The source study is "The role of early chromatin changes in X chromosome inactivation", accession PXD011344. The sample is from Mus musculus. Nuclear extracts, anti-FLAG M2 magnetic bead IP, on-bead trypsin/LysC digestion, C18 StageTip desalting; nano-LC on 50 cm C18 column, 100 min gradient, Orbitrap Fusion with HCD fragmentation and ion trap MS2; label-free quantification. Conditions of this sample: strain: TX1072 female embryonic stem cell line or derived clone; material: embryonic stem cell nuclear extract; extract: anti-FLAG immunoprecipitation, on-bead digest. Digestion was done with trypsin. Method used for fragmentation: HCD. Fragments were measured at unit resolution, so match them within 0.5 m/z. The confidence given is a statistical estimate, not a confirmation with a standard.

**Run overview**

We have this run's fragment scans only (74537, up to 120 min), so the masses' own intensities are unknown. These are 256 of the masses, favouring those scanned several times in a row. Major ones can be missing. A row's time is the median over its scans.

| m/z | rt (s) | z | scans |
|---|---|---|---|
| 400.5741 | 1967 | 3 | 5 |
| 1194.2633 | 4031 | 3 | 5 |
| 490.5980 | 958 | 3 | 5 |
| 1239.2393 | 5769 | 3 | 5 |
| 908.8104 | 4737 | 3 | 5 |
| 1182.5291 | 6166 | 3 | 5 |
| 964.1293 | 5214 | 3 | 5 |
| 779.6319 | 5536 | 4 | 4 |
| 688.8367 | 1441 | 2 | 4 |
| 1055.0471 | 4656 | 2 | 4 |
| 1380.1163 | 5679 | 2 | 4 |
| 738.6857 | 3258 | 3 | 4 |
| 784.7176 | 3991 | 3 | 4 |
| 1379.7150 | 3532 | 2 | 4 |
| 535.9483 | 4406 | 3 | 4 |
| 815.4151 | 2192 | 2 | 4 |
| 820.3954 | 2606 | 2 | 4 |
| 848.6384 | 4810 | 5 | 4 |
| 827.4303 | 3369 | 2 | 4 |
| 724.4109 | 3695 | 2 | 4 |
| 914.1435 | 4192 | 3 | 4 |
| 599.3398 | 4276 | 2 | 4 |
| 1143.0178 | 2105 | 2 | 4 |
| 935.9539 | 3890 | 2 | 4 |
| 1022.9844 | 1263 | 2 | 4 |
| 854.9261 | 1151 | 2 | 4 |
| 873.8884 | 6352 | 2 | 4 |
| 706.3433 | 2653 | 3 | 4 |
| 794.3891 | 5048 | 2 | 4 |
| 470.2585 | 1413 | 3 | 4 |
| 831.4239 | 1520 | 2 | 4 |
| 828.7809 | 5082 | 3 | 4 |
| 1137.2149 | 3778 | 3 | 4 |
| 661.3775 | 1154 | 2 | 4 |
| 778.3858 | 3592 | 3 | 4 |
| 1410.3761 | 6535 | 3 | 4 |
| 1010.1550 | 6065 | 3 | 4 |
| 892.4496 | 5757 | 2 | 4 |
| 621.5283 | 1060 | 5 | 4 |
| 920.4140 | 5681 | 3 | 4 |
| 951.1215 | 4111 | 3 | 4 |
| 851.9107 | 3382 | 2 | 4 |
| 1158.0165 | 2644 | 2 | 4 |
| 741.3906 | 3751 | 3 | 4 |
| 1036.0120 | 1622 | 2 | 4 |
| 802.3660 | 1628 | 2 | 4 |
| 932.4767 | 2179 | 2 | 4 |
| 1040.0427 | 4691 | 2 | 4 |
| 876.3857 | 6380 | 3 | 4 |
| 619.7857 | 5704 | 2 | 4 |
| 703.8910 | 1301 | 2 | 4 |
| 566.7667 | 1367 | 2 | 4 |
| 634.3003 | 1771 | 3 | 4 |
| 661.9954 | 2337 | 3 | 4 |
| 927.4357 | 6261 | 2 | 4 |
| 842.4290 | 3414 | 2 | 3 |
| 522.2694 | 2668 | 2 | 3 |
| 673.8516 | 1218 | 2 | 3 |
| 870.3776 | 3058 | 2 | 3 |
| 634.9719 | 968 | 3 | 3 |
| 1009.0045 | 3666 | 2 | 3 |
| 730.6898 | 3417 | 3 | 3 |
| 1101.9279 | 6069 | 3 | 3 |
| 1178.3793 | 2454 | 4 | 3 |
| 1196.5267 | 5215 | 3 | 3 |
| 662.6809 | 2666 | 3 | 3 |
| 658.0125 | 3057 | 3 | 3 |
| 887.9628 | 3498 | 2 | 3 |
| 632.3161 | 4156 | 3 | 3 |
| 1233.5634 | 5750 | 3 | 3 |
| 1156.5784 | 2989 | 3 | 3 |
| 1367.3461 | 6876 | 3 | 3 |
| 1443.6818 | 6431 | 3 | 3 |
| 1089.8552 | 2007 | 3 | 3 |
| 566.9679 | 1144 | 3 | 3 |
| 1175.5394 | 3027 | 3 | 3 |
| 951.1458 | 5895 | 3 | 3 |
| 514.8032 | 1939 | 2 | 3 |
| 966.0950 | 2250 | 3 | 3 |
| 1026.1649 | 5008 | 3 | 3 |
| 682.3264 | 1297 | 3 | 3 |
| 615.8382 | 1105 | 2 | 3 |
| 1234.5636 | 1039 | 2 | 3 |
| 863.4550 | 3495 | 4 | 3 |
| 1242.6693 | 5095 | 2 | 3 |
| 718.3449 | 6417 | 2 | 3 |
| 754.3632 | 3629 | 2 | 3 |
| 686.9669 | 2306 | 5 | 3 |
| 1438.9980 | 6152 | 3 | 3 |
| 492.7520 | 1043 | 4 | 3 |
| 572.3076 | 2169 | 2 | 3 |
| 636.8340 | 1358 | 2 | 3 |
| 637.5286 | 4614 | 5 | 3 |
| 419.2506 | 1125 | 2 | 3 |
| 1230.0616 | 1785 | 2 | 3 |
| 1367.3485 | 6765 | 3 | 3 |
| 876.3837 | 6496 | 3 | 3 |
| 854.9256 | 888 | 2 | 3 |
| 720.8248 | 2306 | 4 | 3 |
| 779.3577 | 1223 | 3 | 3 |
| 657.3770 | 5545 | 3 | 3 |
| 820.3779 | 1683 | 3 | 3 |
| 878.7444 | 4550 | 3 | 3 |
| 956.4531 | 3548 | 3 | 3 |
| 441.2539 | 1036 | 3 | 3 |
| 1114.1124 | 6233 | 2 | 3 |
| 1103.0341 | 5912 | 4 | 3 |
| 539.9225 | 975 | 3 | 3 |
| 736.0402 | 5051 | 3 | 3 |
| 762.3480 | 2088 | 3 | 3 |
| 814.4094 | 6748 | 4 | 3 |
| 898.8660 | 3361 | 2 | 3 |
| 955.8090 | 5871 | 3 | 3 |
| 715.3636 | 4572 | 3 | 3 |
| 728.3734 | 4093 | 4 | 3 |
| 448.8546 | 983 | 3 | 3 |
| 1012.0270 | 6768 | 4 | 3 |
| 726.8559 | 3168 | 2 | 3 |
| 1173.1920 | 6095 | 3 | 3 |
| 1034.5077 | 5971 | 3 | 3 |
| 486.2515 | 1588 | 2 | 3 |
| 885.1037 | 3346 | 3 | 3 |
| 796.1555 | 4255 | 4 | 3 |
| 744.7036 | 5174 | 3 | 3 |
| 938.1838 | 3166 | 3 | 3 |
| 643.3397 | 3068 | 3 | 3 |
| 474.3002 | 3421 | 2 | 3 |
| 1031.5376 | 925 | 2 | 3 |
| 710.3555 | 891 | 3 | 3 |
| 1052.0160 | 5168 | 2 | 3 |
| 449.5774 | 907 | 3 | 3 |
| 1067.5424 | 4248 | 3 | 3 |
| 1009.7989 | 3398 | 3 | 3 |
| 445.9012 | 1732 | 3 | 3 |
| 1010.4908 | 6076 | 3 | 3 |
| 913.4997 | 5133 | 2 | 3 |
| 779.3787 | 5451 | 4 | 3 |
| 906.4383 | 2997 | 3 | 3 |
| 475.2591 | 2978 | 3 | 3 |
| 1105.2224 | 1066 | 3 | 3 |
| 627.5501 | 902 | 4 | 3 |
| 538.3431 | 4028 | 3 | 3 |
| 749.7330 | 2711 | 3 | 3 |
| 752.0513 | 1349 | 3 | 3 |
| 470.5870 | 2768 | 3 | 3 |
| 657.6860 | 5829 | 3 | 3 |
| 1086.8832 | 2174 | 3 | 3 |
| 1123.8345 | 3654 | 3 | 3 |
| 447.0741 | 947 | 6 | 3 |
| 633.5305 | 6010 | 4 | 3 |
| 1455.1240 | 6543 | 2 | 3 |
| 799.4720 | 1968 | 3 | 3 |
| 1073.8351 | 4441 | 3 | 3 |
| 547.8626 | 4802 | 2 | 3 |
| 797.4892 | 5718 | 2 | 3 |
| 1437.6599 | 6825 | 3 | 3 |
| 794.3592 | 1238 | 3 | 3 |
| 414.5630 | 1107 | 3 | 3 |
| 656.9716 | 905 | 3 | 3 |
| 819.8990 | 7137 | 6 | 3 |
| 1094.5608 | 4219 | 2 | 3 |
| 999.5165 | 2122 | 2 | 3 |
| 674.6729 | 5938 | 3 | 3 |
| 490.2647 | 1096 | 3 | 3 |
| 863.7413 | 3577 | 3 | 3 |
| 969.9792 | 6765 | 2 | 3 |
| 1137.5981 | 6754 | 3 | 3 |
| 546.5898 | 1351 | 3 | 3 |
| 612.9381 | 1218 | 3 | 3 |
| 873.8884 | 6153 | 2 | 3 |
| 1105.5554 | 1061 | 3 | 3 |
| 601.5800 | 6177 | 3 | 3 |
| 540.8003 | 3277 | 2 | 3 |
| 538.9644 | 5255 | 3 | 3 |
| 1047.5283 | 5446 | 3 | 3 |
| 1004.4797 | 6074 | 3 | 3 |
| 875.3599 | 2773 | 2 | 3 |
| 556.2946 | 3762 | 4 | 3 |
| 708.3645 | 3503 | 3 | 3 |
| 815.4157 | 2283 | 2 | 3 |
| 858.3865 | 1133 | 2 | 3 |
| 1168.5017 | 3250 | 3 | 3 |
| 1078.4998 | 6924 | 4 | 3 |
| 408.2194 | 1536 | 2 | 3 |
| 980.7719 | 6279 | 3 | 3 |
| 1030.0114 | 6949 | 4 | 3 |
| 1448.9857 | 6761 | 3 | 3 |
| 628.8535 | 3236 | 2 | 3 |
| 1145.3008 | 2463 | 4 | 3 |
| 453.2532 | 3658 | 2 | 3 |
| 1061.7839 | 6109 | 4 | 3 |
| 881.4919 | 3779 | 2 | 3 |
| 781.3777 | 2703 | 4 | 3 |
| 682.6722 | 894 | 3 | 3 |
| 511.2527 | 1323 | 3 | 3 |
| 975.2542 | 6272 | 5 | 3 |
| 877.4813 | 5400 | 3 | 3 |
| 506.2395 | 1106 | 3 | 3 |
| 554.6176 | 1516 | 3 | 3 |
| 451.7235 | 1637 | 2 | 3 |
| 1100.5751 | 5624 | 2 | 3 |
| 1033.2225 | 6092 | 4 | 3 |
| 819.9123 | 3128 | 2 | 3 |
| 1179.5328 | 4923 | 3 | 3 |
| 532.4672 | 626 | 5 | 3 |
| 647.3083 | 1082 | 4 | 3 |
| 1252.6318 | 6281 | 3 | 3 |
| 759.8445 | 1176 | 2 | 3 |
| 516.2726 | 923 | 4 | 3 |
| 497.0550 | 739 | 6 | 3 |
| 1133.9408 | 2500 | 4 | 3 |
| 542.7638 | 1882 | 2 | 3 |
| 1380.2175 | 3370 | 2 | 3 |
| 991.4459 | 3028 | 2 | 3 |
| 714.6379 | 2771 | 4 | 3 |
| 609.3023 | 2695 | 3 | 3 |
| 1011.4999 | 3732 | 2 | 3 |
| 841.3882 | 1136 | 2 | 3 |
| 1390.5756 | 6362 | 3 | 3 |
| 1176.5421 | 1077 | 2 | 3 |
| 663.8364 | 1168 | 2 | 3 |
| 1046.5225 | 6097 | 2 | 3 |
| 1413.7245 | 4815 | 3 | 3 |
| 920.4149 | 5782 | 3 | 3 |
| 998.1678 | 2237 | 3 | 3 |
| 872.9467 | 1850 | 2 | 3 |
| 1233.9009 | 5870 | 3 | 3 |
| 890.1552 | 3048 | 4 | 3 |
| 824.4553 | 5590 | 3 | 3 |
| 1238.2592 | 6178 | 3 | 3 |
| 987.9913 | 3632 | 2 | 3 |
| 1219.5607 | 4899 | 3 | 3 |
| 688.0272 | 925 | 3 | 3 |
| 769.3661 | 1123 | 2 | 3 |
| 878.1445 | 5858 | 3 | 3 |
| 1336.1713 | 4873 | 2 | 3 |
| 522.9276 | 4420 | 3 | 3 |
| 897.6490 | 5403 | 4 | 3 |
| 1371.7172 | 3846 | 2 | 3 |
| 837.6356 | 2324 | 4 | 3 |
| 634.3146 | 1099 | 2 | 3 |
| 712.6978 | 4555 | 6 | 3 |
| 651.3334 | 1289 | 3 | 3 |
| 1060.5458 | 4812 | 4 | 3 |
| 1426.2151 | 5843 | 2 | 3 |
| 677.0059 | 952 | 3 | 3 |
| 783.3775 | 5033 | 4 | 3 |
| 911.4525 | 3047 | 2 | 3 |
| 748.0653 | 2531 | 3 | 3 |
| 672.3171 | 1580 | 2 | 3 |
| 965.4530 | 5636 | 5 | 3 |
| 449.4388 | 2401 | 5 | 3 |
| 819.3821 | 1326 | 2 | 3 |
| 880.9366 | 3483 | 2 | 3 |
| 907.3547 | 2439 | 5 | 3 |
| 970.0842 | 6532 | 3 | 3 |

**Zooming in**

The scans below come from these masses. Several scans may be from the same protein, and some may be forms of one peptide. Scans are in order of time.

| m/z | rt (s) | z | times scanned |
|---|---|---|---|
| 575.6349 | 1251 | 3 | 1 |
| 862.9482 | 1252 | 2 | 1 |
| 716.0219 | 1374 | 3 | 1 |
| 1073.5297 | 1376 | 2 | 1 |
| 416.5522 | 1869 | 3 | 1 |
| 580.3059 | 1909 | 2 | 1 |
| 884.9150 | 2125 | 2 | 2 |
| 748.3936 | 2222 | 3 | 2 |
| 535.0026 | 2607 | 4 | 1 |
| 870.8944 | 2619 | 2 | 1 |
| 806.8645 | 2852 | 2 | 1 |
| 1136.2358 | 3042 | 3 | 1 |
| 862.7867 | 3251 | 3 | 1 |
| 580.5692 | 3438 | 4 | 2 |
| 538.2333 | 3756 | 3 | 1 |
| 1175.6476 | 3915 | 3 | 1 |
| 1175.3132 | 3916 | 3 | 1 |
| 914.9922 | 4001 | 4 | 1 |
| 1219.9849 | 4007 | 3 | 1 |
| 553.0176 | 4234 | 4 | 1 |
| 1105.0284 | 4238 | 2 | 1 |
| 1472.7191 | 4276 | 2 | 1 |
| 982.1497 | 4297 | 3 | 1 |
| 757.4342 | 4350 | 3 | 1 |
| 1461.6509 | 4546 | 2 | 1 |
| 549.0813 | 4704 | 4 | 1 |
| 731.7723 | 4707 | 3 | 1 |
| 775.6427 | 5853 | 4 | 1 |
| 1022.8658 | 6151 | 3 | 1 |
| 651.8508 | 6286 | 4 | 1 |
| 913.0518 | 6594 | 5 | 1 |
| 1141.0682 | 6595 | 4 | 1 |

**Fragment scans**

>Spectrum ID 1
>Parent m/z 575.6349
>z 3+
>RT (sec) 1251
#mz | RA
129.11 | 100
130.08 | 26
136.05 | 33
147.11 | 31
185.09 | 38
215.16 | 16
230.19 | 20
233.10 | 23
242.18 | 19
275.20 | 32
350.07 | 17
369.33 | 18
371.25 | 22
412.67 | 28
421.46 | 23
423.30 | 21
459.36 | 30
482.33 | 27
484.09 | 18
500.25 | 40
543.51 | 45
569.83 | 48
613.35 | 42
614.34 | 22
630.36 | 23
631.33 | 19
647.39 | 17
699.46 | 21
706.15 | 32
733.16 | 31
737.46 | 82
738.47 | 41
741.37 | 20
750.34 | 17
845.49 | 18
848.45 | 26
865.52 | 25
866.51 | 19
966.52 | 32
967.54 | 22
First choice: EMKELQTQYDALKK (99%)
Annotated peaks: 129.11 -> y1-H2O, 136.05 -> Imm-Y, 147.11 -> y1, 230.19 -> y4++, 233.10 -> a2, 275.20 -> y2, 369.33 -> y6++, 371.25 -> y3-NH3 or b3-H2O, 459.36 -> y4, 484.09 -> y8++, 500.25 -> b4-H2O, 569.83 -> prec-H2O+++, 613.35 -> b5-H2O, 733.16 -> y12++, 737.46 -> y6, 738.47 -> y6 13C, 741.37 -> b6-H2O, 848.45 -> y7-NH3, 865.52 -> y7, 966.52 -> y8, 967.54 -> y8 13C

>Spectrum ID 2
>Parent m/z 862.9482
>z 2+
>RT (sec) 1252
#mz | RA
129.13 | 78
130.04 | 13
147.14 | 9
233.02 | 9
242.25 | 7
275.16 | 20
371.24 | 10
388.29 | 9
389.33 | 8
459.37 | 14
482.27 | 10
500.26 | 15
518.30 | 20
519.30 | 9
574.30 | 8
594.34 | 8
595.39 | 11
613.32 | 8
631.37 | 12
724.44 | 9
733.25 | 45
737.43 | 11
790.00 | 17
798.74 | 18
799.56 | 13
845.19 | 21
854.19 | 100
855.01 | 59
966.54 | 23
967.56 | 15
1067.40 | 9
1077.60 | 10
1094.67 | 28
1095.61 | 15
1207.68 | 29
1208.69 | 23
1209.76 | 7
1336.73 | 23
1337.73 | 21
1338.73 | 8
The same neutral mass as scan 1, in a different charge state and at about the same time. The peaks in common include scan 1's y1, y2, y4, y6, y8 and y12++.
First choice: EMKELQTQYDALKK (99%)
Annotated peaks: 129.13 -> y1-H2O, 147.14 -> y1, 233.02 -> a2, 275.16 -> y2, 371.24 -> b3-H2O or y3-NH3, 388.29 -> y3, 459.37 -> y4, 500.26 -> b4-H2O, 518.30 -> b4, 519.30 -> b4 13C, 574.30 -> y5, 595.39 -> y10-H2O++, 613.32 -> b5-H2O, 631.37 -> b5, 733.25 -> y12++, 737.43 -> y6, 798.74 -> y13++, 854.19 -> prec-H2O++, 966.54 -> y8, 967.56 -> y8 13C, 1077.60 -> y9-NH3, 1094.67 -> y9, 1095.61 -> y9 13C, 1207.68 -> y10, 1208.69 -> y10 13C, 1336.73 -> y11, 1337.73 -> y11 13C

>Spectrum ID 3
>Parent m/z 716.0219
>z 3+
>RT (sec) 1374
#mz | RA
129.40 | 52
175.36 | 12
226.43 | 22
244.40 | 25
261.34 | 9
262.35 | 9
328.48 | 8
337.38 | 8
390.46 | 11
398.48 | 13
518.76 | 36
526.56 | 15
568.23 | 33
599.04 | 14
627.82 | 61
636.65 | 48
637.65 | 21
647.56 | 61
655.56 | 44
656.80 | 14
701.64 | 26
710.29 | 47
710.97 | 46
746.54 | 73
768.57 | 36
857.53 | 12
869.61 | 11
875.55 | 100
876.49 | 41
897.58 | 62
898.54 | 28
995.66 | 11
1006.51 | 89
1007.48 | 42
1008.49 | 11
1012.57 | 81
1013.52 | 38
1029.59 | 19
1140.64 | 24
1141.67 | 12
First choice: RLQQELEDKMEVEQQSR (99%)
Annotated peaks: 129.40 -> a1, 175.36 -> y1, 244.40 -> y2-H2O, 262.35 -> y2, 328.48 -> b5++, 390.46 -> y3, 398.48 -> b3, 526.56 -> b4, 568.23 -> y9++, 636.65 -> b10++, 647.56 -> y5, 655.56 -> b5, 710.29 -> prec-H2O+++, 746.54 -> y6, 768.57 -> b6, 857.53 -> y7-H2O, 869.61 -> a7, 875.55 -> y7, 876.49 -> y7 13C, 897.58 -> b7, 898.54 -> b7 13C, 995.66 -> y16++, 1006.51 -> y8, 1007.48 -> y8 13C, 1012.57 -> b8, 1013.52 -> b8 13C, 1140.64 -> b9, 1141.67 -> b9 13C

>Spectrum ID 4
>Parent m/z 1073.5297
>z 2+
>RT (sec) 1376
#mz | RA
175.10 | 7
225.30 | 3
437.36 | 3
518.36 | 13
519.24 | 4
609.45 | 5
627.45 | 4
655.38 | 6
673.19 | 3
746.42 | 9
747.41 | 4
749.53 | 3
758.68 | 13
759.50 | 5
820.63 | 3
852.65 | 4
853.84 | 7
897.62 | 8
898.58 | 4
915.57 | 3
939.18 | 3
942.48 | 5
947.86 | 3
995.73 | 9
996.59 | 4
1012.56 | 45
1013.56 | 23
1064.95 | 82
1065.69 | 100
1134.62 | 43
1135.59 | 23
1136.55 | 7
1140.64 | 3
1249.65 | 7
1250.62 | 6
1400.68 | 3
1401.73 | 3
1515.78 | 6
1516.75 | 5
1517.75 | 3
Same neutral mass as scan 3, in a different charge state and at about the same time. Recurring here: that scan's b5, b7, b8, b9, y1, y6 and y16++.
First choice: RLQQELEDKMEVEQQSR (99%)
Annotated peaks: 175.10 -> y1, 518.36 -> y4, 519.24 -> y4 13C, 627.45 -> a5, 655.38 -> b5, 746.42 -> y6, 747.41 -> y6 13C, 897.62 -> b7, 898.58 -> b7 13C, 939.18 -> y15++, 995.73 -> y16++, 1012.56 -> b8, 1013.56 -> b8 13C, 1064.95 -> prec-H2O++, 1134.62 -> y9, 1135.59 -> y9 13C, 1140.64 -> b9, 1249.65 -> y10, 1250.62 -> y10 13C, 1400.68 -> b11, 1401.73 -> b11 13C

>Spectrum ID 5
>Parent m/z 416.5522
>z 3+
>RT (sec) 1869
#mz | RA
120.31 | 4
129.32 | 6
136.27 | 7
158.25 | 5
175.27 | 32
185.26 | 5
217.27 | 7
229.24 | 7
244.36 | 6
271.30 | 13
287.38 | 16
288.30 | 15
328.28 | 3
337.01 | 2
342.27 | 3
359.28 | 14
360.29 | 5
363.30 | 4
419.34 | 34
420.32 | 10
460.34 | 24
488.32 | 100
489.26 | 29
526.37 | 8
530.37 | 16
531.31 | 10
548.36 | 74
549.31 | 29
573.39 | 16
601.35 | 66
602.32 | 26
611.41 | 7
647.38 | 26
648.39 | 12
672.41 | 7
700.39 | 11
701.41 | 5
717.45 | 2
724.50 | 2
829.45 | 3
First choice: SRDEIVEMIR (99%)
Annotated peaks: 158.25 -> y1-NH3, 175.27 -> y1, 244.36 -> b2, 271.30 -> y2-NH3, 288.30 -> y2, 359.28 -> b3, 360.29 -> b3 13C, 419.34 -> y3, 420.32 -> y3 13C, 460.34 -> a4, 488.32 -> b4, 489.26 -> b4 13C, 530.37 -> y4-H2O, 548.36 -> y4, 549.31 -> y4 13C, 573.39 -> a5, 601.35 -> b5, 602.32 -> b5 13C, 647.38 -> y5, 648.39 -> y5 13C, 700.39 -> b6, 701.41 -> b6 13C, 829.45 -> b7

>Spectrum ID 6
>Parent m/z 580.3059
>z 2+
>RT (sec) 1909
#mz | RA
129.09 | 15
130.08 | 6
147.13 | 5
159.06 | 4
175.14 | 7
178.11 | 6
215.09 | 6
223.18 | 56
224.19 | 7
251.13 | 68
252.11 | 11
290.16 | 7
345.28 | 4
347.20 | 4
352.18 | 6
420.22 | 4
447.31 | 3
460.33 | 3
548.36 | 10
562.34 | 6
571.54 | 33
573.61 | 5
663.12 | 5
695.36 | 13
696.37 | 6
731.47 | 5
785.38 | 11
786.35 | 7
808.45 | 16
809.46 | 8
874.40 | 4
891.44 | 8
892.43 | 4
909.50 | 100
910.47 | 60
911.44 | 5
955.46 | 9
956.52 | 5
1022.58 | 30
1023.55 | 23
First choice: HLTLFQAACR (99%)
Annotated peaks: 175.14 -> y1, 223.18 -> a2, 251.13 -> b2, 352.18 -> b3, 420.22 -> y4, 447.31 -> b4-H2O, 548.36 -> y5, 571.54 -> prec-H2O++, 695.36 -> y6, 696.37 -> y6 13C, 808.45 -> y7, 809.46 -> y7 13C, 891.44 -> y8-H2O, 909.50 -> y8, 910.47 -> y8 13C, 1022.58 -> y9, 1023.55 -> y9 13C

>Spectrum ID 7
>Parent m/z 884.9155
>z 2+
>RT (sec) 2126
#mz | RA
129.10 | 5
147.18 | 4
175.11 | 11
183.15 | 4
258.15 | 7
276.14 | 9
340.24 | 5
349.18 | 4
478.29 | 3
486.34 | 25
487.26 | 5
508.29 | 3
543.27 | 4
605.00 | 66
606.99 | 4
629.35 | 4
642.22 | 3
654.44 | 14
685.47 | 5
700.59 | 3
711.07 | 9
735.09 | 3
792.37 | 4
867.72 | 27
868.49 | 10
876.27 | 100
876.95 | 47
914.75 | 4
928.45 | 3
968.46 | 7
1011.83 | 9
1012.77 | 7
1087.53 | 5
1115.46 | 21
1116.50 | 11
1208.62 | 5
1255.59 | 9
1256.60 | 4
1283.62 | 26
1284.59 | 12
First choice: QGYPDHMVFSEFRR (99%)
Annotated peaks: 175.11 -> y1, 349.18 -> b3, 478.29 -> y3, 543.27 -> b5-H2O, 605.00 -> y9++, 711.07 -> y11++, 792.37 -> y12++, 876.27 -> prec-H2O++, 928.45 -> b8, 1208.62 -> y9

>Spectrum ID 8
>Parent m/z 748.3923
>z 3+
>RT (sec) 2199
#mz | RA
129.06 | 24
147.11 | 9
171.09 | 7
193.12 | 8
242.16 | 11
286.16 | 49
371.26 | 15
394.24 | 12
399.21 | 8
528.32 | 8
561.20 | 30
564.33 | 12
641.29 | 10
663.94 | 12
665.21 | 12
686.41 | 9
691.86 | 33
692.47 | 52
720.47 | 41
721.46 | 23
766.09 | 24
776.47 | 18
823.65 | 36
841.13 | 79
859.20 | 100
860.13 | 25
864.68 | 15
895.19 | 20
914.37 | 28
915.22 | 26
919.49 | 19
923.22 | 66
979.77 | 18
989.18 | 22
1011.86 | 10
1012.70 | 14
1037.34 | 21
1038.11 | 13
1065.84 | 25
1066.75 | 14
First choice: LGDLQADSDESQRALQQLKK (99%)
Annotated peaks: 129.06 -> y1-H2O, 147.11 -> y1, 171.09 -> b2, 286.16 -> b3, 371.26 -> y3-NH3 or a4, 399.21 -> b4, 665.21 -> y11++, 691.86 -> y18+++, 766.09 -> y13++, 823.65 -> y14++, 859.20 -> y15++, 864.68 -> b16++, 919.49 -> b17-H2O++, 923.22 -> y16++, 979.77 -> y17++, 1037.34 -> y18++, 1065.84 -> y19++

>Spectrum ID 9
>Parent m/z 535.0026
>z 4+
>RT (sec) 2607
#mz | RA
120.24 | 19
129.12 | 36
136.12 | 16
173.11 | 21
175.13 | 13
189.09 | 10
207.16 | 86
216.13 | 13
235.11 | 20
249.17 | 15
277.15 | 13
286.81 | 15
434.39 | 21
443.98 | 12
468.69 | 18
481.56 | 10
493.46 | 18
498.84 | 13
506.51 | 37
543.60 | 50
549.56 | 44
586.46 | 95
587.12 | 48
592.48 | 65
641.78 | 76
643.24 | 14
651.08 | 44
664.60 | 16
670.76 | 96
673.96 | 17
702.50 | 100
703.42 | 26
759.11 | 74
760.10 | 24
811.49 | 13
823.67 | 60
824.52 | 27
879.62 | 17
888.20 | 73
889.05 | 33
First choice: GASFEELCHNYAQDRLQR (99%)
Annotated peaks: 120.24 -> Imm-F, 129.12 -> b2, 136.12 -> Imm-Y, 175.13 -> y1, 216.13 -> b3, 286.81 -> y4++, 434.39 -> y10+++, 443.98 -> y7++, 468.69 -> y11+++, 506.51 -> y12+++, 549.56 -> y13+++, 592.48 -> y14+++, 651.08 -> y10++, 670.76 -> y16+++, 702.50 -> y11++, 759.11 -> y12++, 823.67 -> y13++, 888.20 -> y14++

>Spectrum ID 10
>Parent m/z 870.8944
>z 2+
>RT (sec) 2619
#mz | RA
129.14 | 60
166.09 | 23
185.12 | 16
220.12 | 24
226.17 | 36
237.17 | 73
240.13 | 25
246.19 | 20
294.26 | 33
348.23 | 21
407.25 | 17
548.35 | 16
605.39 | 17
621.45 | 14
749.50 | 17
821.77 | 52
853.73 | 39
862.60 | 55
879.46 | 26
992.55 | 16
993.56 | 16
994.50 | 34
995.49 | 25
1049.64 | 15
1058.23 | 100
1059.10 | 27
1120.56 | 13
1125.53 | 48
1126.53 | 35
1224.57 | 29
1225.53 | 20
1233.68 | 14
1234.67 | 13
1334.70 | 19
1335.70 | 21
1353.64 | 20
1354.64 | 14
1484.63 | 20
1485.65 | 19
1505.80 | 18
First choice: KQMEVMEMEVMEAR (99%)
Annotated peaks: 240.13 -> b2-NH3, 246.19 -> y2, 605.39 -> y5, 994.50 -> y8, 995.49 -> y8 13C, 1125.53 -> y9, 1126.53 -> y9 13C, 1224.57 -> y10, 1225.53 -> y10 13C, 1335.70 -> y11-H2O, 1353.64 -> y11, 1354.64 -> y11 13C, 1484.63 -> y12, 1485.65 -> y12 13C

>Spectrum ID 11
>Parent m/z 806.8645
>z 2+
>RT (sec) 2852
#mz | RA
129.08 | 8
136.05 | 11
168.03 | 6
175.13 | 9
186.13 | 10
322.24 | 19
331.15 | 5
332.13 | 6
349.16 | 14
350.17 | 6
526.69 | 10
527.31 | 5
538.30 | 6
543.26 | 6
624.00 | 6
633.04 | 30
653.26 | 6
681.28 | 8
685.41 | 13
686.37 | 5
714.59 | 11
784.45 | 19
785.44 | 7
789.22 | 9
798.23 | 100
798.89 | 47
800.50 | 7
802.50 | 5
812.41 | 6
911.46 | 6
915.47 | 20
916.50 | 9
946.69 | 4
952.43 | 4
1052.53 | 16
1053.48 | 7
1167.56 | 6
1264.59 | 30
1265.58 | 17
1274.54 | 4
Against scan 7, this peptide measures about 156.10 Da lighter. The peaks in common include scan 7's b3 and y1. Shifted by that mass, divided by the ion's charge: that scan's y3 to 322.24 (y2 here), y9 to 1052.53 (y8 here), y9++ to 526.69 (y8++ here), y11++ to 633.04 (y10++ here), y12++ to 714.59 (y11++ here).
First choice: QGYPDHMVFSEFR (99%)
Annotated peaks: 136.05 -> Imm-Y, 168.03 -> b2-H2O, 175.13 -> y1, 186.13 -> b2, 322.24 -> y2, 331.15 -> b3-H2O, 332.13 -> b3-NH3, 349.16 -> b3, 526.69 -> y8++, 538.30 -> y4, 543.26 -> b5-H2O, 624.00 -> y10-H2O++, 633.04 -> y10++, 681.28 -> b6-NH3, 685.41 -> y5, 686.37 -> y5 13C, 714.59 -> y11++, 784.45 -> y6, 785.44 -> y6 13C, 798.23 -> prec-H2O++, 812.41 -> b7-NH3, 911.46 -> b8-NH3, 915.47 -> y7, 916.50 -> y7 13C, 1052.53 -> y8, 1053.48 -> y8 13C, 1167.56 -> y9, 1264.59 -> y10, 1265.58 -> y10 13C, 1274.54 -> b11-NH3

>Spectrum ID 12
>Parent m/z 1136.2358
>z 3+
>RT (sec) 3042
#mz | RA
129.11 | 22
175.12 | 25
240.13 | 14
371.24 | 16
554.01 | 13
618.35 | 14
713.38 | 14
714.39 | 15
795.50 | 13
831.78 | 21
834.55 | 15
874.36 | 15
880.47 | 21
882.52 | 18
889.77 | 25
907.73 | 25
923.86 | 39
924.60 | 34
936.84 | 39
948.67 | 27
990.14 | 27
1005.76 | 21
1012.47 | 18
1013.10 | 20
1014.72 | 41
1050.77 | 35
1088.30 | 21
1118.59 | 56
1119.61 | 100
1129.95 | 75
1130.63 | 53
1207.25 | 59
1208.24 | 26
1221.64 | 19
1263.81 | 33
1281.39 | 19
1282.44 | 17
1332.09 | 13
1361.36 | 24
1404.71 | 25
First choice: GSIILDSGHLSTASSSDDLKGEEGSFRGSVLQR via the M+1 peak (90%)
Annotated peaks: 175.12 -> y1, 240.13 -> b3-H2O, 371.24 -> b4, 554.01 -> y10++, 618.35 -> y11++, 880.47 -> b9, 889.77 -> y16++, 907.73 -> y26+++, 936.84 -> y27+++, 1012.47 -> b21-H2O++ or y29+++, 1129.95 -> prec-H2O+++, 1207.25 -> y23++, 1263.81 -> y24++, 1332.09 -> y25++

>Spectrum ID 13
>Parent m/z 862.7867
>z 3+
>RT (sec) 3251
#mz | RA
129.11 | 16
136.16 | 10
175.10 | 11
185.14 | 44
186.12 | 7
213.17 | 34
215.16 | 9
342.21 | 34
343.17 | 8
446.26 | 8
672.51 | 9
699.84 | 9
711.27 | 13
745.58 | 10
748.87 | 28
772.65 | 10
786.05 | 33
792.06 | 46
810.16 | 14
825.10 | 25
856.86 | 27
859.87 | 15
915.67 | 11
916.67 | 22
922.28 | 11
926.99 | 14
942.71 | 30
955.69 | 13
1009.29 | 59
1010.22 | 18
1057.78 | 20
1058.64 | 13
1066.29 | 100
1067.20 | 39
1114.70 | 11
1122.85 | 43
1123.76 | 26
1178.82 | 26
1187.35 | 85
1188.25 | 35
First choice: LVEINGQNVENKSRDEIVEMIR via the M+1 peak (80%); LVEIN[Deamidated]GQNVENKSRDEIVEMIR (5%); something else (15%)
Deamidation and a 13C precursor both add about 1 Da.
Annotated peaks for the leading candidate: 175.10 -> y1, 185.14 -> a2, 213.17 -> b2, 342.21 -> b3, 711.27 -> y18+++, 745.58 -> y12++, 748.87 -> y19+++, 810.16 -> y13++, 825.10 -> y21+++, 856.86 -> prec-H2O+++, 859.87 -> y14++, 916.67 -> y15++, 1009.29 -> y17++, 1066.29 -> y18++, 1122.85 -> y19++, 1187.35 -> y20++

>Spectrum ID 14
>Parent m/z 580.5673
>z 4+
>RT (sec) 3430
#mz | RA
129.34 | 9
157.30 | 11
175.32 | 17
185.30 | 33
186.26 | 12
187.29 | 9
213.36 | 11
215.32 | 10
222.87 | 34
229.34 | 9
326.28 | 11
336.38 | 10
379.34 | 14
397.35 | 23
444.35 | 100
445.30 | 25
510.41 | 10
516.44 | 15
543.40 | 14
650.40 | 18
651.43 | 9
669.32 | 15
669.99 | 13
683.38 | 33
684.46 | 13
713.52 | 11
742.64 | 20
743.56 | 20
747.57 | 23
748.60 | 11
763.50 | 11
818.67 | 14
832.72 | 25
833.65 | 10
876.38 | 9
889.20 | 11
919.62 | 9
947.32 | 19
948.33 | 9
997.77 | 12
First choice: VVHFAEPGAGTKDLALGLVPGDR (90%)
Annotated peaks: 157.30 -> y1-H2O, 175.32 -> y1, 222.87 -> y4++, 336.38 -> b3, 444.35 -> y4, 445.30 -> y4 13C, 543.40 -> y5, 683.38 -> b6, 684.46 -> b6 13C, 713.52 -> y7, 747.57 -> b15++, 832.72 -> b17++, 889.20 -> b18++

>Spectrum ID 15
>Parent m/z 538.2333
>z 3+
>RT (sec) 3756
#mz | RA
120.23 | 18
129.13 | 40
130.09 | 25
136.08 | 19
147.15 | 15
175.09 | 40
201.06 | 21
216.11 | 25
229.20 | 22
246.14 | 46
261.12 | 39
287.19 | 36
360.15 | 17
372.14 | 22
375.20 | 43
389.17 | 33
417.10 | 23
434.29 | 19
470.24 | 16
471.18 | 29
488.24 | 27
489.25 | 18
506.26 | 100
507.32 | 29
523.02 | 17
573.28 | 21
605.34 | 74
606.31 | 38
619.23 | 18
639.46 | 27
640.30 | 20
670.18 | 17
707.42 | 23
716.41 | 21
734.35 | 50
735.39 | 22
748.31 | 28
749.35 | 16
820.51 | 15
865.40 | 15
First choice: QMEVMEMEVMEAR (99%)
Annotated peaks: 175.09 -> y1, 229.20 -> y2-NH3, 246.14 -> y2, 372.14 -> b3-NH3, 375.20 -> y3, 389.17 -> b3, 470.24 -> b4-H2O, 471.18 -> b4-NH3, 488.24 -> b4, 506.26 -> y4, 507.32 -> y4 13C, 605.34 -> y5, 606.31 -> y5 13C, 619.23 -> b5, 734.35 -> y6, 735.39 -> y6 13C, 748.31 -> b6, 749.35 -> b6 13C, 865.40 -> y7

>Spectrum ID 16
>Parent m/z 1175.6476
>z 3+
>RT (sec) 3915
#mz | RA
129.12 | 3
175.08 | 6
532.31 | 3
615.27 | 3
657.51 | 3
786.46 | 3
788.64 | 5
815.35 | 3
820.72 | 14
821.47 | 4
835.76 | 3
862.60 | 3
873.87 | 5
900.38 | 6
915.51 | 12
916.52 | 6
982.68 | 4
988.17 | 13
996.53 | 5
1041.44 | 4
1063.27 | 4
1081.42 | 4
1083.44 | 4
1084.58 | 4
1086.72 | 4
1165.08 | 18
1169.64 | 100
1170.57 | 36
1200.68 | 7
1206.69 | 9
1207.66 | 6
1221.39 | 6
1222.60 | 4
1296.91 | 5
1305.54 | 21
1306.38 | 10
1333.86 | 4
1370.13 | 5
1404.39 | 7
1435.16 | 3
First choice: LFTTVRPLIQVQLSEEQIRNKDEEIQQLR via the M+1 peak (60%); LFTTVRPLIQVQLSEEQIRN[Deamidated]KDEEIQQLR (20%); something else (20%)
Deamidation and a 13C precursor both add about 1 Da.
Annotated peaks for the leading candidate: 175.08 -> y1, 657.51 -> y5, 786.46 -> y6, 815.35 -> b7, 915.51 -> y7, 916.52 -> y7 13C, 988.17 -> y24+++ or b25-H2O+++, 1041.44 -> b9, 1305.54 -> b22++

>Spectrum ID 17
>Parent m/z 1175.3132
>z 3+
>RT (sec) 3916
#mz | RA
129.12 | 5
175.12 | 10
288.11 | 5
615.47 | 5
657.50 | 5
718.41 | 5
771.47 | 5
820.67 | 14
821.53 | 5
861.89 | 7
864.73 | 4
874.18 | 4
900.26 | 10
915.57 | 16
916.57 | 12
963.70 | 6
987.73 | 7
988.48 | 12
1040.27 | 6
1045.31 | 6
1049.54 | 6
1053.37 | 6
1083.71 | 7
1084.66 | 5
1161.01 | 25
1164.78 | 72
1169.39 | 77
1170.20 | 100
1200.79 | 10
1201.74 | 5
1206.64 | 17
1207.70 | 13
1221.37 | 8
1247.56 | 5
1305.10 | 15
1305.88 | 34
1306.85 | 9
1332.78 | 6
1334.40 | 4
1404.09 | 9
First choice: LFTTVRPLIQVQLSEEQIRNKDEEIQQLR (90%)
Annotated peaks: 175.12 -> y1, 288.11 -> y2, 657.50 -> y5, 718.41 -> b6, 771.47 -> y12++, 900.26 -> y14++, 915.57 -> y7, 916.57 -> y7 13C, 988.48 -> y24+++ or b25-H2O+++, 1169.39 -> prec-H2O+++, 1247.56 -> b21++, 1305.10 -> b22++, 1404.09 -> y23++

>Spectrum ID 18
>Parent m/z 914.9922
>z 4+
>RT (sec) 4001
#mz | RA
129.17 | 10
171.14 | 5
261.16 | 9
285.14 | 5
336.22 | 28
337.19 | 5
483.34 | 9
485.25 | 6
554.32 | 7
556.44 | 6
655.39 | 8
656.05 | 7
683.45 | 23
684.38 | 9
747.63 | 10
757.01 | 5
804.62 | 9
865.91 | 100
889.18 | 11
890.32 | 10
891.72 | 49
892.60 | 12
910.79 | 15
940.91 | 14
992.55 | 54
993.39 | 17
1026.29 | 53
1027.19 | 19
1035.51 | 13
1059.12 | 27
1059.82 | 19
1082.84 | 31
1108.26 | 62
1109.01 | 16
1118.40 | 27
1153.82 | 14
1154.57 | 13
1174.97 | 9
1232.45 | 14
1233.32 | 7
Relative to scan 14, this peptide measures about 1337.70 Da heavier. Shared peaks include scan 14's b3, b6, b15++ and b18++. Moved by the same mass, divided by the ion's charge: scan 14's y4++ to 891.72 (y16++ here).
First choice: VVHFAEPGAGTKDLALGLVPGDRLVEINGQNVENK (90%)
Annotated peaks: 129.17 -> y1-H2O, 171.14 -> a2, 261.16 -> y2, 336.22 -> b3, 483.34 -> b4 or b10++, 554.32 -> b5, 655.39 -> b13++ or a6, 683.45 -> b6, 684.38 -> b6 13C, 747.63 -> b15++, 757.01 -> y13++, 889.18 -> b18++, 891.72 -> y16++, 910.79 -> prec-H2O++++, 940.91 -> y17++ or y27+++, 992.55 -> y29+++, 1026.29 -> y19++, 1035.51 -> y30+++, 1059.12 -> y31+++, 1082.84 -> y20++, 1108.26 -> y32+++, 1109.01 -> y21-H2O++, 1118.40 -> y21++, 1153.82 -> y33+++, 1174.97 -> y22++, 1232.45 -> y23++

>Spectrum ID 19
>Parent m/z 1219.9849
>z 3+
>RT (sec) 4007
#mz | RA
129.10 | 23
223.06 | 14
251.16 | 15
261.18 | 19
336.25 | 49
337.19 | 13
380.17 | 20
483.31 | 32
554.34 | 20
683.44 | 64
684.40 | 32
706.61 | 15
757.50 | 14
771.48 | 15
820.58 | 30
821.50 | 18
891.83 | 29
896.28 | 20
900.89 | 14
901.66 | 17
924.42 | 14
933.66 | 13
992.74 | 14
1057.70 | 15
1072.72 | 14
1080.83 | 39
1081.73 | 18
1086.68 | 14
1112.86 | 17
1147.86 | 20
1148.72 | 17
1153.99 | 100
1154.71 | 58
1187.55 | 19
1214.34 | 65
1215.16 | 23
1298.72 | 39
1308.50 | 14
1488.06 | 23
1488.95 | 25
First choice: VVHFAEPGAGTKDLALGLVPGDRLVEINGQNVENK via the M+1 peak (45%); VVHFAEPGAGTKDLALGLVPGDRLVEIN[Deamidated]GQNVENK (10%); something else (45%)
Annotated peaks for the leading candidate: 129.10 -> y1-H2O, 261.18 -> y2, 336.25 -> b3, 483.31 -> b4, 554.34 -> b5, 683.44 -> b6, 684.40 -> b6 13C, 771.48 -> y7-NH3, 1153.99 -> y33+++, 1488.06 -> y29++

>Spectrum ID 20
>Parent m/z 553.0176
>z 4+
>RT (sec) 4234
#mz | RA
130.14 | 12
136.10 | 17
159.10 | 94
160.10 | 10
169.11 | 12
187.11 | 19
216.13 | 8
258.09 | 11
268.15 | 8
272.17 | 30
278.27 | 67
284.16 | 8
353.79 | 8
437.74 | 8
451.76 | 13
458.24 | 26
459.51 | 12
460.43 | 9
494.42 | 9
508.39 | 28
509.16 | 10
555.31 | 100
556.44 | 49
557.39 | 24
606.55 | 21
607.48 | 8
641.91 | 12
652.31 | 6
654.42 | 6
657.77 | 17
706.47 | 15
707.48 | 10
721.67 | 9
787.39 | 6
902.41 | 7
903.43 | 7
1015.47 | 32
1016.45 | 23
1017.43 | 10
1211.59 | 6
First choice: MHFVHCFLPVAEGWPGEPR (99%)
Annotated peaks: 159.10 -> Imm-W, 258.09 -> b4++, 272.17 -> y2, 278.27 -> y5++, 451.76 -> b7++, 458.24 -> y4, 508.39 -> b8++, 555.31 -> y5, 556.44 -> y5 13C, 606.55 -> b10++, 641.91 -> b11++, 652.31 -> b5, 654.42 -> y12++, 706.47 -> b12++, 902.41 -> b7, 1015.47 -> b8, 1016.45 -> b8 13C, 1211.59 -> b10

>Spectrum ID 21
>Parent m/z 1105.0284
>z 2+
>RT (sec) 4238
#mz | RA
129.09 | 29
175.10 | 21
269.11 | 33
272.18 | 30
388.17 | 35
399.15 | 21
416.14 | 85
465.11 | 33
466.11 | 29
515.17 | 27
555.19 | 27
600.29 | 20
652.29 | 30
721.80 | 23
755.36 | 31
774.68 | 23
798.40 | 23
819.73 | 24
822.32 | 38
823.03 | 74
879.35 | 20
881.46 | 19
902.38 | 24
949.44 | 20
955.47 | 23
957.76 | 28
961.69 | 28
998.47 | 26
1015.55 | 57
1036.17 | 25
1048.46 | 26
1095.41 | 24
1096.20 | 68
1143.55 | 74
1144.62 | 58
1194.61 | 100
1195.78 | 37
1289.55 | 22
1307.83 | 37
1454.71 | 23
Same neutral mass as scan 20, at another charge and at about the same time. Recurring here: scan 20's b5, b7, b8, y2 and y5.
First choice: MHFVHCFLPVAEGWPGEPR (99%)
Annotated peaks: 175.10 -> y1, 269.11 -> b2, 272.18 -> y2, 388.17 -> a3, 399.15 -> b3-NH3, 416.14 -> b3, 515.17 -> b4, 555.19 -> y5, 652.29 -> b5, 755.36 -> b6, 798.40 -> y7, 902.38 -> b7, 998.47 -> y9, 1015.55 -> b8, 1096.20 -> prec-H2O++, 1194.61 -> y11, 1195.78 -> y11 13C, 1307.83 -> y12, 1454.71 -> y13

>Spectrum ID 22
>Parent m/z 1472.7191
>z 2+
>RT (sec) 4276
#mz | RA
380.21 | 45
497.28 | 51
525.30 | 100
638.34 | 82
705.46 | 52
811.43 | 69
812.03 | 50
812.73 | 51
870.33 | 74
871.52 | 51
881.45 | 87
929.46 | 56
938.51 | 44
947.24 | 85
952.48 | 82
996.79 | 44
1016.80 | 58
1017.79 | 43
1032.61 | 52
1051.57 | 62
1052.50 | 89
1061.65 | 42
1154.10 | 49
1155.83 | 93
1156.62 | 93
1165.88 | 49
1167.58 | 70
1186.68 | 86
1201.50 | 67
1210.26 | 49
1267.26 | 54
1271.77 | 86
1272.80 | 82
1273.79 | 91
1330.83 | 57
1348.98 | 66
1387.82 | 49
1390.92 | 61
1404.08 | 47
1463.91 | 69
First choice: HFLLGHSHGTNWVEYN[Deamidated]VAGWLNYTK (50%); HFLLGHSHGTNWVEYNVAGWLNYTK via the M+1 peak (40%)
Deamidation and a 13C precursor both add about 1 Da.
Annotated peaks for the leading candidate: 380.21 -> b3-H2O, 525.30 -> y4, 638.34 -> y5, 705.46 -> b6, 881.45 -> y7, 929.46 -> b8, 952.48 -> y8, 1032.61 -> b18++, 1051.57 -> y9, 1201.50 -> b11, 1330.83 -> y23++, 1404.08 -> y24++, 1463.91 -> prec-H2O++

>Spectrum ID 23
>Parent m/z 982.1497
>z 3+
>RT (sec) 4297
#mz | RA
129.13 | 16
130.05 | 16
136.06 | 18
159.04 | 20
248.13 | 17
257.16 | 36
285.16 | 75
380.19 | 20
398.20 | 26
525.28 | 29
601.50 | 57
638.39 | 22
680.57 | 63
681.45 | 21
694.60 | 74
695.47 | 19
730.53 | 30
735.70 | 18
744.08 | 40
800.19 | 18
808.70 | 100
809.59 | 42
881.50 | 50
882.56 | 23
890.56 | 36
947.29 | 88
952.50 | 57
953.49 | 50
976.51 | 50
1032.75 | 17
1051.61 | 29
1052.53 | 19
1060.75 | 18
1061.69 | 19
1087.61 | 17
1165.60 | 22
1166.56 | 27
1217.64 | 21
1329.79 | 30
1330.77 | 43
First choice: HFLLGHSHGTNWVEYNVAGWLNYTK via the M+1 peak (35%); HFLLGHSHGTNWVEYN[Deamidated]VAGWLNYTK (30%); HFLLGHSHGTN[Deamidated]WVEYNVAGWLNYTK (20%); something else (15%)
Annotated peaks for the leading candidate: 129.13 -> y1-H2O, 136.06 -> Imm-Y, 159.04 -> Imm-W, 248.13 -> y2, 257.16 -> a2, 285.16 -> b2, 380.19 -> b3-H2O, 398.20 -> b3, 525.28 -> y4, 601.50 -> b11++, 638.39 -> y5, 694.60 -> b12++, 744.08 -> b13++, 808.70 -> b14++, 881.50 -> y7, 882.56 -> y7 13C, 947.29 -> b16++, 952.50 -> y8, 1051.61 -> y9, 1052.53 -> y9 13C, 1060.75 -> b19++, 1087.61 -> b10, 1165.60 -> y10

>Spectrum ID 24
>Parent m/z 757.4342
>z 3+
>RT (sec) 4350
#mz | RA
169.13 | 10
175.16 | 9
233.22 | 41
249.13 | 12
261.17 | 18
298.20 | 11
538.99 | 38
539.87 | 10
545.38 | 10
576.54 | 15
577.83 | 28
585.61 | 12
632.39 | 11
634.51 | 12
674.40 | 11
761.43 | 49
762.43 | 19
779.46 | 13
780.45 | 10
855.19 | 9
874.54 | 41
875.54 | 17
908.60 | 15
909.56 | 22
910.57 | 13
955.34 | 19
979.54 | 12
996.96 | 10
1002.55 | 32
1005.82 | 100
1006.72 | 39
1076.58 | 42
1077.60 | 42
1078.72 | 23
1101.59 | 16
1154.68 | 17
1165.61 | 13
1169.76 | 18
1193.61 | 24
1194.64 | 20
First choice: LFTTVRPLIQVQLSEEQIR (99%)
Annotated peaks: 175.16 -> y1, 233.22 -> a2, 261.17 -> b2, 545.38 -> y4, 576.54 -> b10-H2O++, 585.61 -> b10++, 674.40 -> y5, 761.43 -> y6, 762.43 -> y6 13C, 855.19 -> y14++, 874.54 -> y7, 875.54 -> y7 13C, 955.34 -> y16++, 1002.55 -> y8, 1005.82 -> y17++, 1101.59 -> y9, 1169.76 -> b10

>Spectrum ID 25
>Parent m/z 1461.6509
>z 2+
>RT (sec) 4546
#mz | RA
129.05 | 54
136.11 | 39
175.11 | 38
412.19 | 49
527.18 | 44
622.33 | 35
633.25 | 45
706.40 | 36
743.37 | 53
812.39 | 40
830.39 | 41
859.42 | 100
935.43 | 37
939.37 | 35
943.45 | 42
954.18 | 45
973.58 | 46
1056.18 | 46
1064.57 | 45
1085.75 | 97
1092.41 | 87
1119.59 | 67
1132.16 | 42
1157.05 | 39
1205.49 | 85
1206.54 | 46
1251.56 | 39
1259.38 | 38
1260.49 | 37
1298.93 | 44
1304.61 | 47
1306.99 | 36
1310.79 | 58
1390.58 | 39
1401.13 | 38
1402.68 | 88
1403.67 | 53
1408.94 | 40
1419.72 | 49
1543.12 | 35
First choice: SSQHSLCSMMIVDTPGFQNPEWGGSAR (99%)
Annotated peaks: 175.11 -> y1 or b2, 412.19 -> a4, 527.18 -> b5, 622.33 -> b6-H2O, 633.25 -> y6, 743.37 -> b7, 812.39 -> b8-H2O, 830.39 -> b8, 859.42 -> y8, 943.45 -> b9-H2O, 973.58 -> y9, 1092.41 -> b10, 1205.49 -> b11, 1206.54 -> b11 13C, 1304.61 -> b12, 1310.79 -> y24++, 1402.68 -> y13, 1403.67 -> y13 13C, 1419.72 -> b13

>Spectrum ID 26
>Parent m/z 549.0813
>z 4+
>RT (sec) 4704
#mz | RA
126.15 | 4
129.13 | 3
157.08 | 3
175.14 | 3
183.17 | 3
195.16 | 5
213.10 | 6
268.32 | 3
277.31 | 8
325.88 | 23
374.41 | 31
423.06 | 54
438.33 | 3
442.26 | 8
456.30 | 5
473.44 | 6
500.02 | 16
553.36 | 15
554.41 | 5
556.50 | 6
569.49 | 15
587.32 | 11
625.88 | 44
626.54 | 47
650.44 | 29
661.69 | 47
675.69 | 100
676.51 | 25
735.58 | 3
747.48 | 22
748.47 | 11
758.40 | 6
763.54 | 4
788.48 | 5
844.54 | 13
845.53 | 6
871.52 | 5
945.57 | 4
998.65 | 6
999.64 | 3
First choice: RFPADLRLPALVPPPPPALR (99%)
Annotated peaks: 129.13 -> a1, 157.08 -> y1-H2O, 175.14 -> y1, 277.31 -> y5++, 325.88 -> y6++, 374.41 -> y7++, 423.06 -> y8++, 438.33 -> y4-H2O, 456.30 -> y4, 553.36 -> y5, 554.41 -> y5 13C, 569.49 -> b10++, 587.32 -> b5, 625.88 -> b11++, 650.44 -> y6, 675.69 -> b12++, 747.48 -> y7, 748.47 -> y7 13C, 763.54 -> b14-H2O++, 844.54 -> y8, 845.53 -> y8 13C, 945.57 -> y18++

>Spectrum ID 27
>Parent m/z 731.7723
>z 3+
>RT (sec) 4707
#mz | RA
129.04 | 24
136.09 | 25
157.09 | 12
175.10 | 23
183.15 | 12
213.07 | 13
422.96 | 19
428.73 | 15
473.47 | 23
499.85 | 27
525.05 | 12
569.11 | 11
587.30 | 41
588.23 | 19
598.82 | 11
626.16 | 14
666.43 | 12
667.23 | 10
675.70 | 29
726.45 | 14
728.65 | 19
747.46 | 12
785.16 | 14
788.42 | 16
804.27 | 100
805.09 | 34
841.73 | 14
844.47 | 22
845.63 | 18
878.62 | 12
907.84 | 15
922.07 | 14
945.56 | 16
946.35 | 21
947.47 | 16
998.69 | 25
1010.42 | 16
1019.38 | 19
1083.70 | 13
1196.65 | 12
The same neutral mass as scan 26, in a different charge state and at about the same time. Shared peaks include scan 26's b5, b11++, b12++, y1, y7, y8, y8++ and y18++.
First choice: RFPADLRLPALVPPPPPALR (90%)
Annotated peaks: 129.04 -> a1, 157.09 -> y1-H2O, 175.10 -> y1, 422.96 -> y8++, 428.73 -> b7++, 587.30 -> b5, 588.23 -> b5 13C, 626.16 -> b11++, 666.43 -> b12-H2O++, 675.70 -> b12++, 747.46 -> y7, 804.27 -> y15++, 844.47 -> y8, 945.56 -> y18++, 1010.42 -> b19++ or y19-H2O++, 1019.38 -> y19++

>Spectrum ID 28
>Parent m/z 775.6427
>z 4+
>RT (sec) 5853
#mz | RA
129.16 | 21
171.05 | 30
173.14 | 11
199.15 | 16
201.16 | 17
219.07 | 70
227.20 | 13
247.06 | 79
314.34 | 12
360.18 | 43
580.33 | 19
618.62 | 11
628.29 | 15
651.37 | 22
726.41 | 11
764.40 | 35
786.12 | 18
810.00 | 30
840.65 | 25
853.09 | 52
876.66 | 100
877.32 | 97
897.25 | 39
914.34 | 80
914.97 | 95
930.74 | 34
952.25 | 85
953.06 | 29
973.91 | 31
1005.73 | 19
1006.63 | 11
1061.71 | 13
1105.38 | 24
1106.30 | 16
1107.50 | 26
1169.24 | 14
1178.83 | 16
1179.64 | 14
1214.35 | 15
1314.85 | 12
First choice: DMLLAEAFSLKQQMEEKDLDIAGFTQK (99%)
Annotated peaks: 129.16 -> y1-H2O or y2-H2O++, 219.07 -> a2, 247.06 -> b2, 360.18 -> b3, 580.33 -> y5, 618.62 -> y11++, 651.37 -> y6, 726.41 -> b7-H2O, 764.40 -> y7, 786.12 -> y20+++, 810.00 -> y21+++, 853.09 -> y22+++, 877.32 -> y15++, 914.34 -> y24+++, 952.25 -> y25+++, 1061.71 -> y18++, 1105.38 -> y19++, 1107.50 -> y10, 1178.83 -> y20++, 1214.35 -> y21++

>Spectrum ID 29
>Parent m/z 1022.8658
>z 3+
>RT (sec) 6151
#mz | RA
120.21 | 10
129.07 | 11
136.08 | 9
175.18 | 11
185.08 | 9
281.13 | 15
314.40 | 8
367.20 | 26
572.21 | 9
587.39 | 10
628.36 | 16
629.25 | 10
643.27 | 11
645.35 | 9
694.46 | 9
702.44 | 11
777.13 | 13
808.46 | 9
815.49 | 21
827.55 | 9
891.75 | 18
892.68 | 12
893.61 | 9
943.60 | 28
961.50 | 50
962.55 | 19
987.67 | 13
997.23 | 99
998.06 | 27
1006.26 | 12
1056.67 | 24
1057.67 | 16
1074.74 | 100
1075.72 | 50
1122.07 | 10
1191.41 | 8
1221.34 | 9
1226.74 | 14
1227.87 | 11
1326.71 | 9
First choice: RVSSSSELDLPPGDPCEAGLLQLDVSLLR (90%)
Annotated peaks: 129.07 -> a1 or b2++, 175.18 -> y1, 367.20 -> b7++, 587.39 -> y5, 702.44 -> y6, 815.49 -> y7, 943.60 -> y8, 961.50 -> b9, 962.55 -> b9 13C, 997.23 -> y19++, 1006.26 -> b20++, 1056.67 -> y9, 1057.67 -> y9 13C, 1074.74 -> b10, 1075.72 -> b10 13C, 1226.74 -> y11, 1227.87 -> y11 13C

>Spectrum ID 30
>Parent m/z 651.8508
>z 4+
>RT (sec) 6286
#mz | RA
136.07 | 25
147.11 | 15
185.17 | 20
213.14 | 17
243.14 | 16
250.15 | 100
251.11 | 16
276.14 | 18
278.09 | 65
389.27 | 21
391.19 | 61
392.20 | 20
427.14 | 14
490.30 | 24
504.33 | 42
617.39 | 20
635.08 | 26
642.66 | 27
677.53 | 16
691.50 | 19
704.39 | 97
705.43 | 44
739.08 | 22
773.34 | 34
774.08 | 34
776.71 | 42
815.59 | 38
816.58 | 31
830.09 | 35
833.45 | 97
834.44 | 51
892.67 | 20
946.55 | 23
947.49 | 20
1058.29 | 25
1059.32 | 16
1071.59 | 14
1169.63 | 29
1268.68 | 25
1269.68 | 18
First choice: NYIVVDEKRAVEELLESLDLEK (99%)
Annotated peaks: 136.07 -> Imm-Y, 147.11 -> y1, 250.15 -> a2, 276.14 -> y2, 278.09 -> b2, 389.27 -> y3, 391.19 -> b3, 392.20 -> b3 13C, 490.30 -> b4, 504.33 -> y4, 617.39 -> y5, 704.39 -> y6 or b6, 739.08 -> y19+++, 773.34 -> b13++, 776.71 -> y20+++, 830.09 -> b14++, 833.45 -> y7 or b7, 946.55 -> y8, 1058.29 -> y18++

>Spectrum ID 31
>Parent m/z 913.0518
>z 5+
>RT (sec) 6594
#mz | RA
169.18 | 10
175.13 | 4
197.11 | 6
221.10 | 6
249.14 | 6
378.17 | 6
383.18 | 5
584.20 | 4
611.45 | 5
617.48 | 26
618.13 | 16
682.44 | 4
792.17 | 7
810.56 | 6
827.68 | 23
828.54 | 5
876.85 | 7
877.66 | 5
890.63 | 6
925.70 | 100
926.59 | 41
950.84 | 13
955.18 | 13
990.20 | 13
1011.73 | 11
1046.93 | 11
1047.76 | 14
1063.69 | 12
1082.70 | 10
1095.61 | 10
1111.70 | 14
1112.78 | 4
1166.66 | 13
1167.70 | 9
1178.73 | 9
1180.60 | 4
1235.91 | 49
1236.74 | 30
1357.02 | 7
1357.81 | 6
First choice: TFLQELERYKEDNIELAFDDLEPVADDSVAAVDQASHLVR (99%)
Annotated peaks: 175.13 -> y1, 221.10 -> a2, 249.14 -> b2, 584.20 -> y11++, 611.45 -> y5, 682.44 -> y6, 792.17 -> y15++, 810.56 -> y7, 827.68 -> y16++, 890.63 -> b14++, 925.70 -> y8 or y18++, 955.18 -> b15++, 990.20 -> y19++, 1011.73 -> b16++, 1046.93 -> y20++ or b17++, 1095.61 -> y10, 1111.70 -> b18-H2O++, 1166.66 -> y11, 1167.70 -> y11 13C, 1180.60 -> b9, 1235.91 -> b20++, 1357.02 -> b22++

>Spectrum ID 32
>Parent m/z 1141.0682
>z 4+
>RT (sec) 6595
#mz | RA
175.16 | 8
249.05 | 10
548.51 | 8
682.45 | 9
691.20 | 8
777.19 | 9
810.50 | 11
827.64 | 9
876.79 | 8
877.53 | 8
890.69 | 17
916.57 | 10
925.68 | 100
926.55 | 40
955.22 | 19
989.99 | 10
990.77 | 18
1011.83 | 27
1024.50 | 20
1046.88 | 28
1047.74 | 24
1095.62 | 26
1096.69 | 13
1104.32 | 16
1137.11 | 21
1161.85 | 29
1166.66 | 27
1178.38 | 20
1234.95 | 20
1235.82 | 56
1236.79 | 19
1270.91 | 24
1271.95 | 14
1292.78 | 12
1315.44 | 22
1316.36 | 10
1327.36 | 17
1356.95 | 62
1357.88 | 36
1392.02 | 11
The same neutral mass as scan 31, at another charge and at about the same time. Recurring here: scan 31's b22++, y1, y6, y7, y10, y11, y16++ and y19++.
First choice: TFLQELERYKEDNIELAFDDLEPVADDSVAAVDQASHLVR (99%)
Annotated peaks: 175.16 -> y1, 249.05 -> b2, 548.51 -> y10++, 682.45 -> y6, 777.19 -> b12++, 810.50 -> y7, 827.64 -> y16++, 890.69 -> b14++, 925.68 -> y8 or y18++, 955.22 -> b15++, 989.99 -> y19++, 1011.83 -> b16++, 1024.50 -> y9, 1046.88 -> y20++ or b17++, 1095.62 -> y10, 1096.69 -> y10 13C, 1104.32 -> y21++, 1161.85 -> y22++, 1166.66 -> y11, 1178.38 -> b19++, 1235.82 -> b20++, 1270.91 -> y24++, 1327.36 -> y25++, 1356.95 -> b22++, 1392.02 -> y26++

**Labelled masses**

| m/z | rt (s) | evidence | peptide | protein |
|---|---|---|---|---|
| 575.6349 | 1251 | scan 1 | EMKELQTQYDALKK | Myo18a |
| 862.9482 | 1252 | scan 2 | EMKELQTQYDALKK | Myo18a |
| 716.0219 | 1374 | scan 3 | RLQQELEDKMEVEQQSR | Myo18a |
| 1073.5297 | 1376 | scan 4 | RLQQELEDKMEVEQQSR | Myo18a |
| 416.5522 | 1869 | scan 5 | SRDEIVEMIR | Myo18a |
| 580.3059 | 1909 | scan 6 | HLTLFQAACR | Myo18a |
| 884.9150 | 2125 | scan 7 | QGYPDHMVFSEFRR | Myo18a |
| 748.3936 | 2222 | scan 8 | LGDLQADSDESQRALQQLKK | Myo18a |
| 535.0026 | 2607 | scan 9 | GASFEELCHNYAQDRLQR | Myo18a |
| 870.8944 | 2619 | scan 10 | KQMEVMEMEVMEAR | Myo18a |
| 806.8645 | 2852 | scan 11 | QGYPDHMVFSEFR | Myo18a |
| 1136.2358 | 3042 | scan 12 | GSIILDSGHLSTASSSDDLKGEEGSFRGSVLQR via the M+1 peak | Myo18a |
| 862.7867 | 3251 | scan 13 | LVEINGQNVENKSRDEIVEMIR via the M+1 peak (uncertain) | Myo18a |
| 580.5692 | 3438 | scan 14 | VVHFAEPGAGTKDLALGLVPGDR | Myo18a |
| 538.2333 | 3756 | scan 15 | QMEVMEMEVMEAR | Myo18a |
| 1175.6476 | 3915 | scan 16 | LFTTVRPLIQVQLSEEQIRNKDEEIQQLR via the M+1 peak (uncertain) | Myo18a, if the peptide is right |
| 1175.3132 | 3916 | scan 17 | LFTTVRPLIQVQLSEEQIRNKDEEIQQLR | Myo18a |
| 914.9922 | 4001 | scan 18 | VVHFAEPGAGTKDLALGLVPGDRLVEINGQNVENK | Myo18a |
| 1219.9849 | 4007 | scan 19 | VVHFAEPGAGTKDLALGLVPGDRLVEINGQNVENK via the M+1 peak (only a guess) | Myo18a, if the peptide is right |
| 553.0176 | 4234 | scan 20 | MHFVHCFLPVAEGWPGEPR | Myo18a |
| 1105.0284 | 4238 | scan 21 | MHFVHCFLPVAEGWPGEPR | Myo18a |
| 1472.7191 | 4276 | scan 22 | HFLLGHSHGTNWVEYN[Deamidated]VAGWLNYTK (uncertain) | Myo18a |
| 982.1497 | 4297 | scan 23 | HFLLGHSHGTNWVEYNVAGWLNYTK via the M+1 peak (modification uncertain) | Myo18a |
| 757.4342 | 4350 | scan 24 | LFTTVRPLIQVQLSEEQIR | Myo18a |
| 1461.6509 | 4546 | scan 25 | SSQHSLCSMMIVDTPGFQNPEWGGSAR | Myo18a |
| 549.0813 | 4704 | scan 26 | RFPADLRLPALVPPPPPALR | Myo18a |
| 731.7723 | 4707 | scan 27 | RFPADLRLPALVPPPPPALR | Myo18a |
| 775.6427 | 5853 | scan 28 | DMLLAEAFSLKQQMEEKDLDIAGFTQK | Myo18a |
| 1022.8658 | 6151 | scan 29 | RVSSSSELDLPPGDPCEAGLLQLDVSLLR | Myo18a |
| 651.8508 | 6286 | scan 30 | NYIVVDEKRAVEELLESLDLEK | Myo18a |
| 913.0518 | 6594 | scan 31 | TFLQELERYKEDNIELAFDDLEPVADDSVAAVDQASHLVR | Myo18a |
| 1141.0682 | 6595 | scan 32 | TFLQELERYKEDNIELAFDDLEPVADDSVAAVDQASHLVR | Myo18a |

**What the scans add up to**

- Scans 1, 2, 3, 4, 5, 6, 7, 8, 9, 10, 11, 12, 13, 14, 15, 17, 18, 20, 21, 22, 23, 24, 25, 26, 27, 28, 29, 30, 31 and 32: 24 peptides of Unconventional myosin-XVIIIa (Myo18a, Q9JMH9). These scans cover residues 88-120, 200-219, 253-297, 775-819, 825-864, 922-946, 1037-1055, 1061-1089, 1106-1119, 1135-1156, 1187-1196, 1235-1263, 1321-1347, 1384-1400, 1407-1426 and 1485-1511 of its 2050 residues. Scans 16 and 19 may belong here too.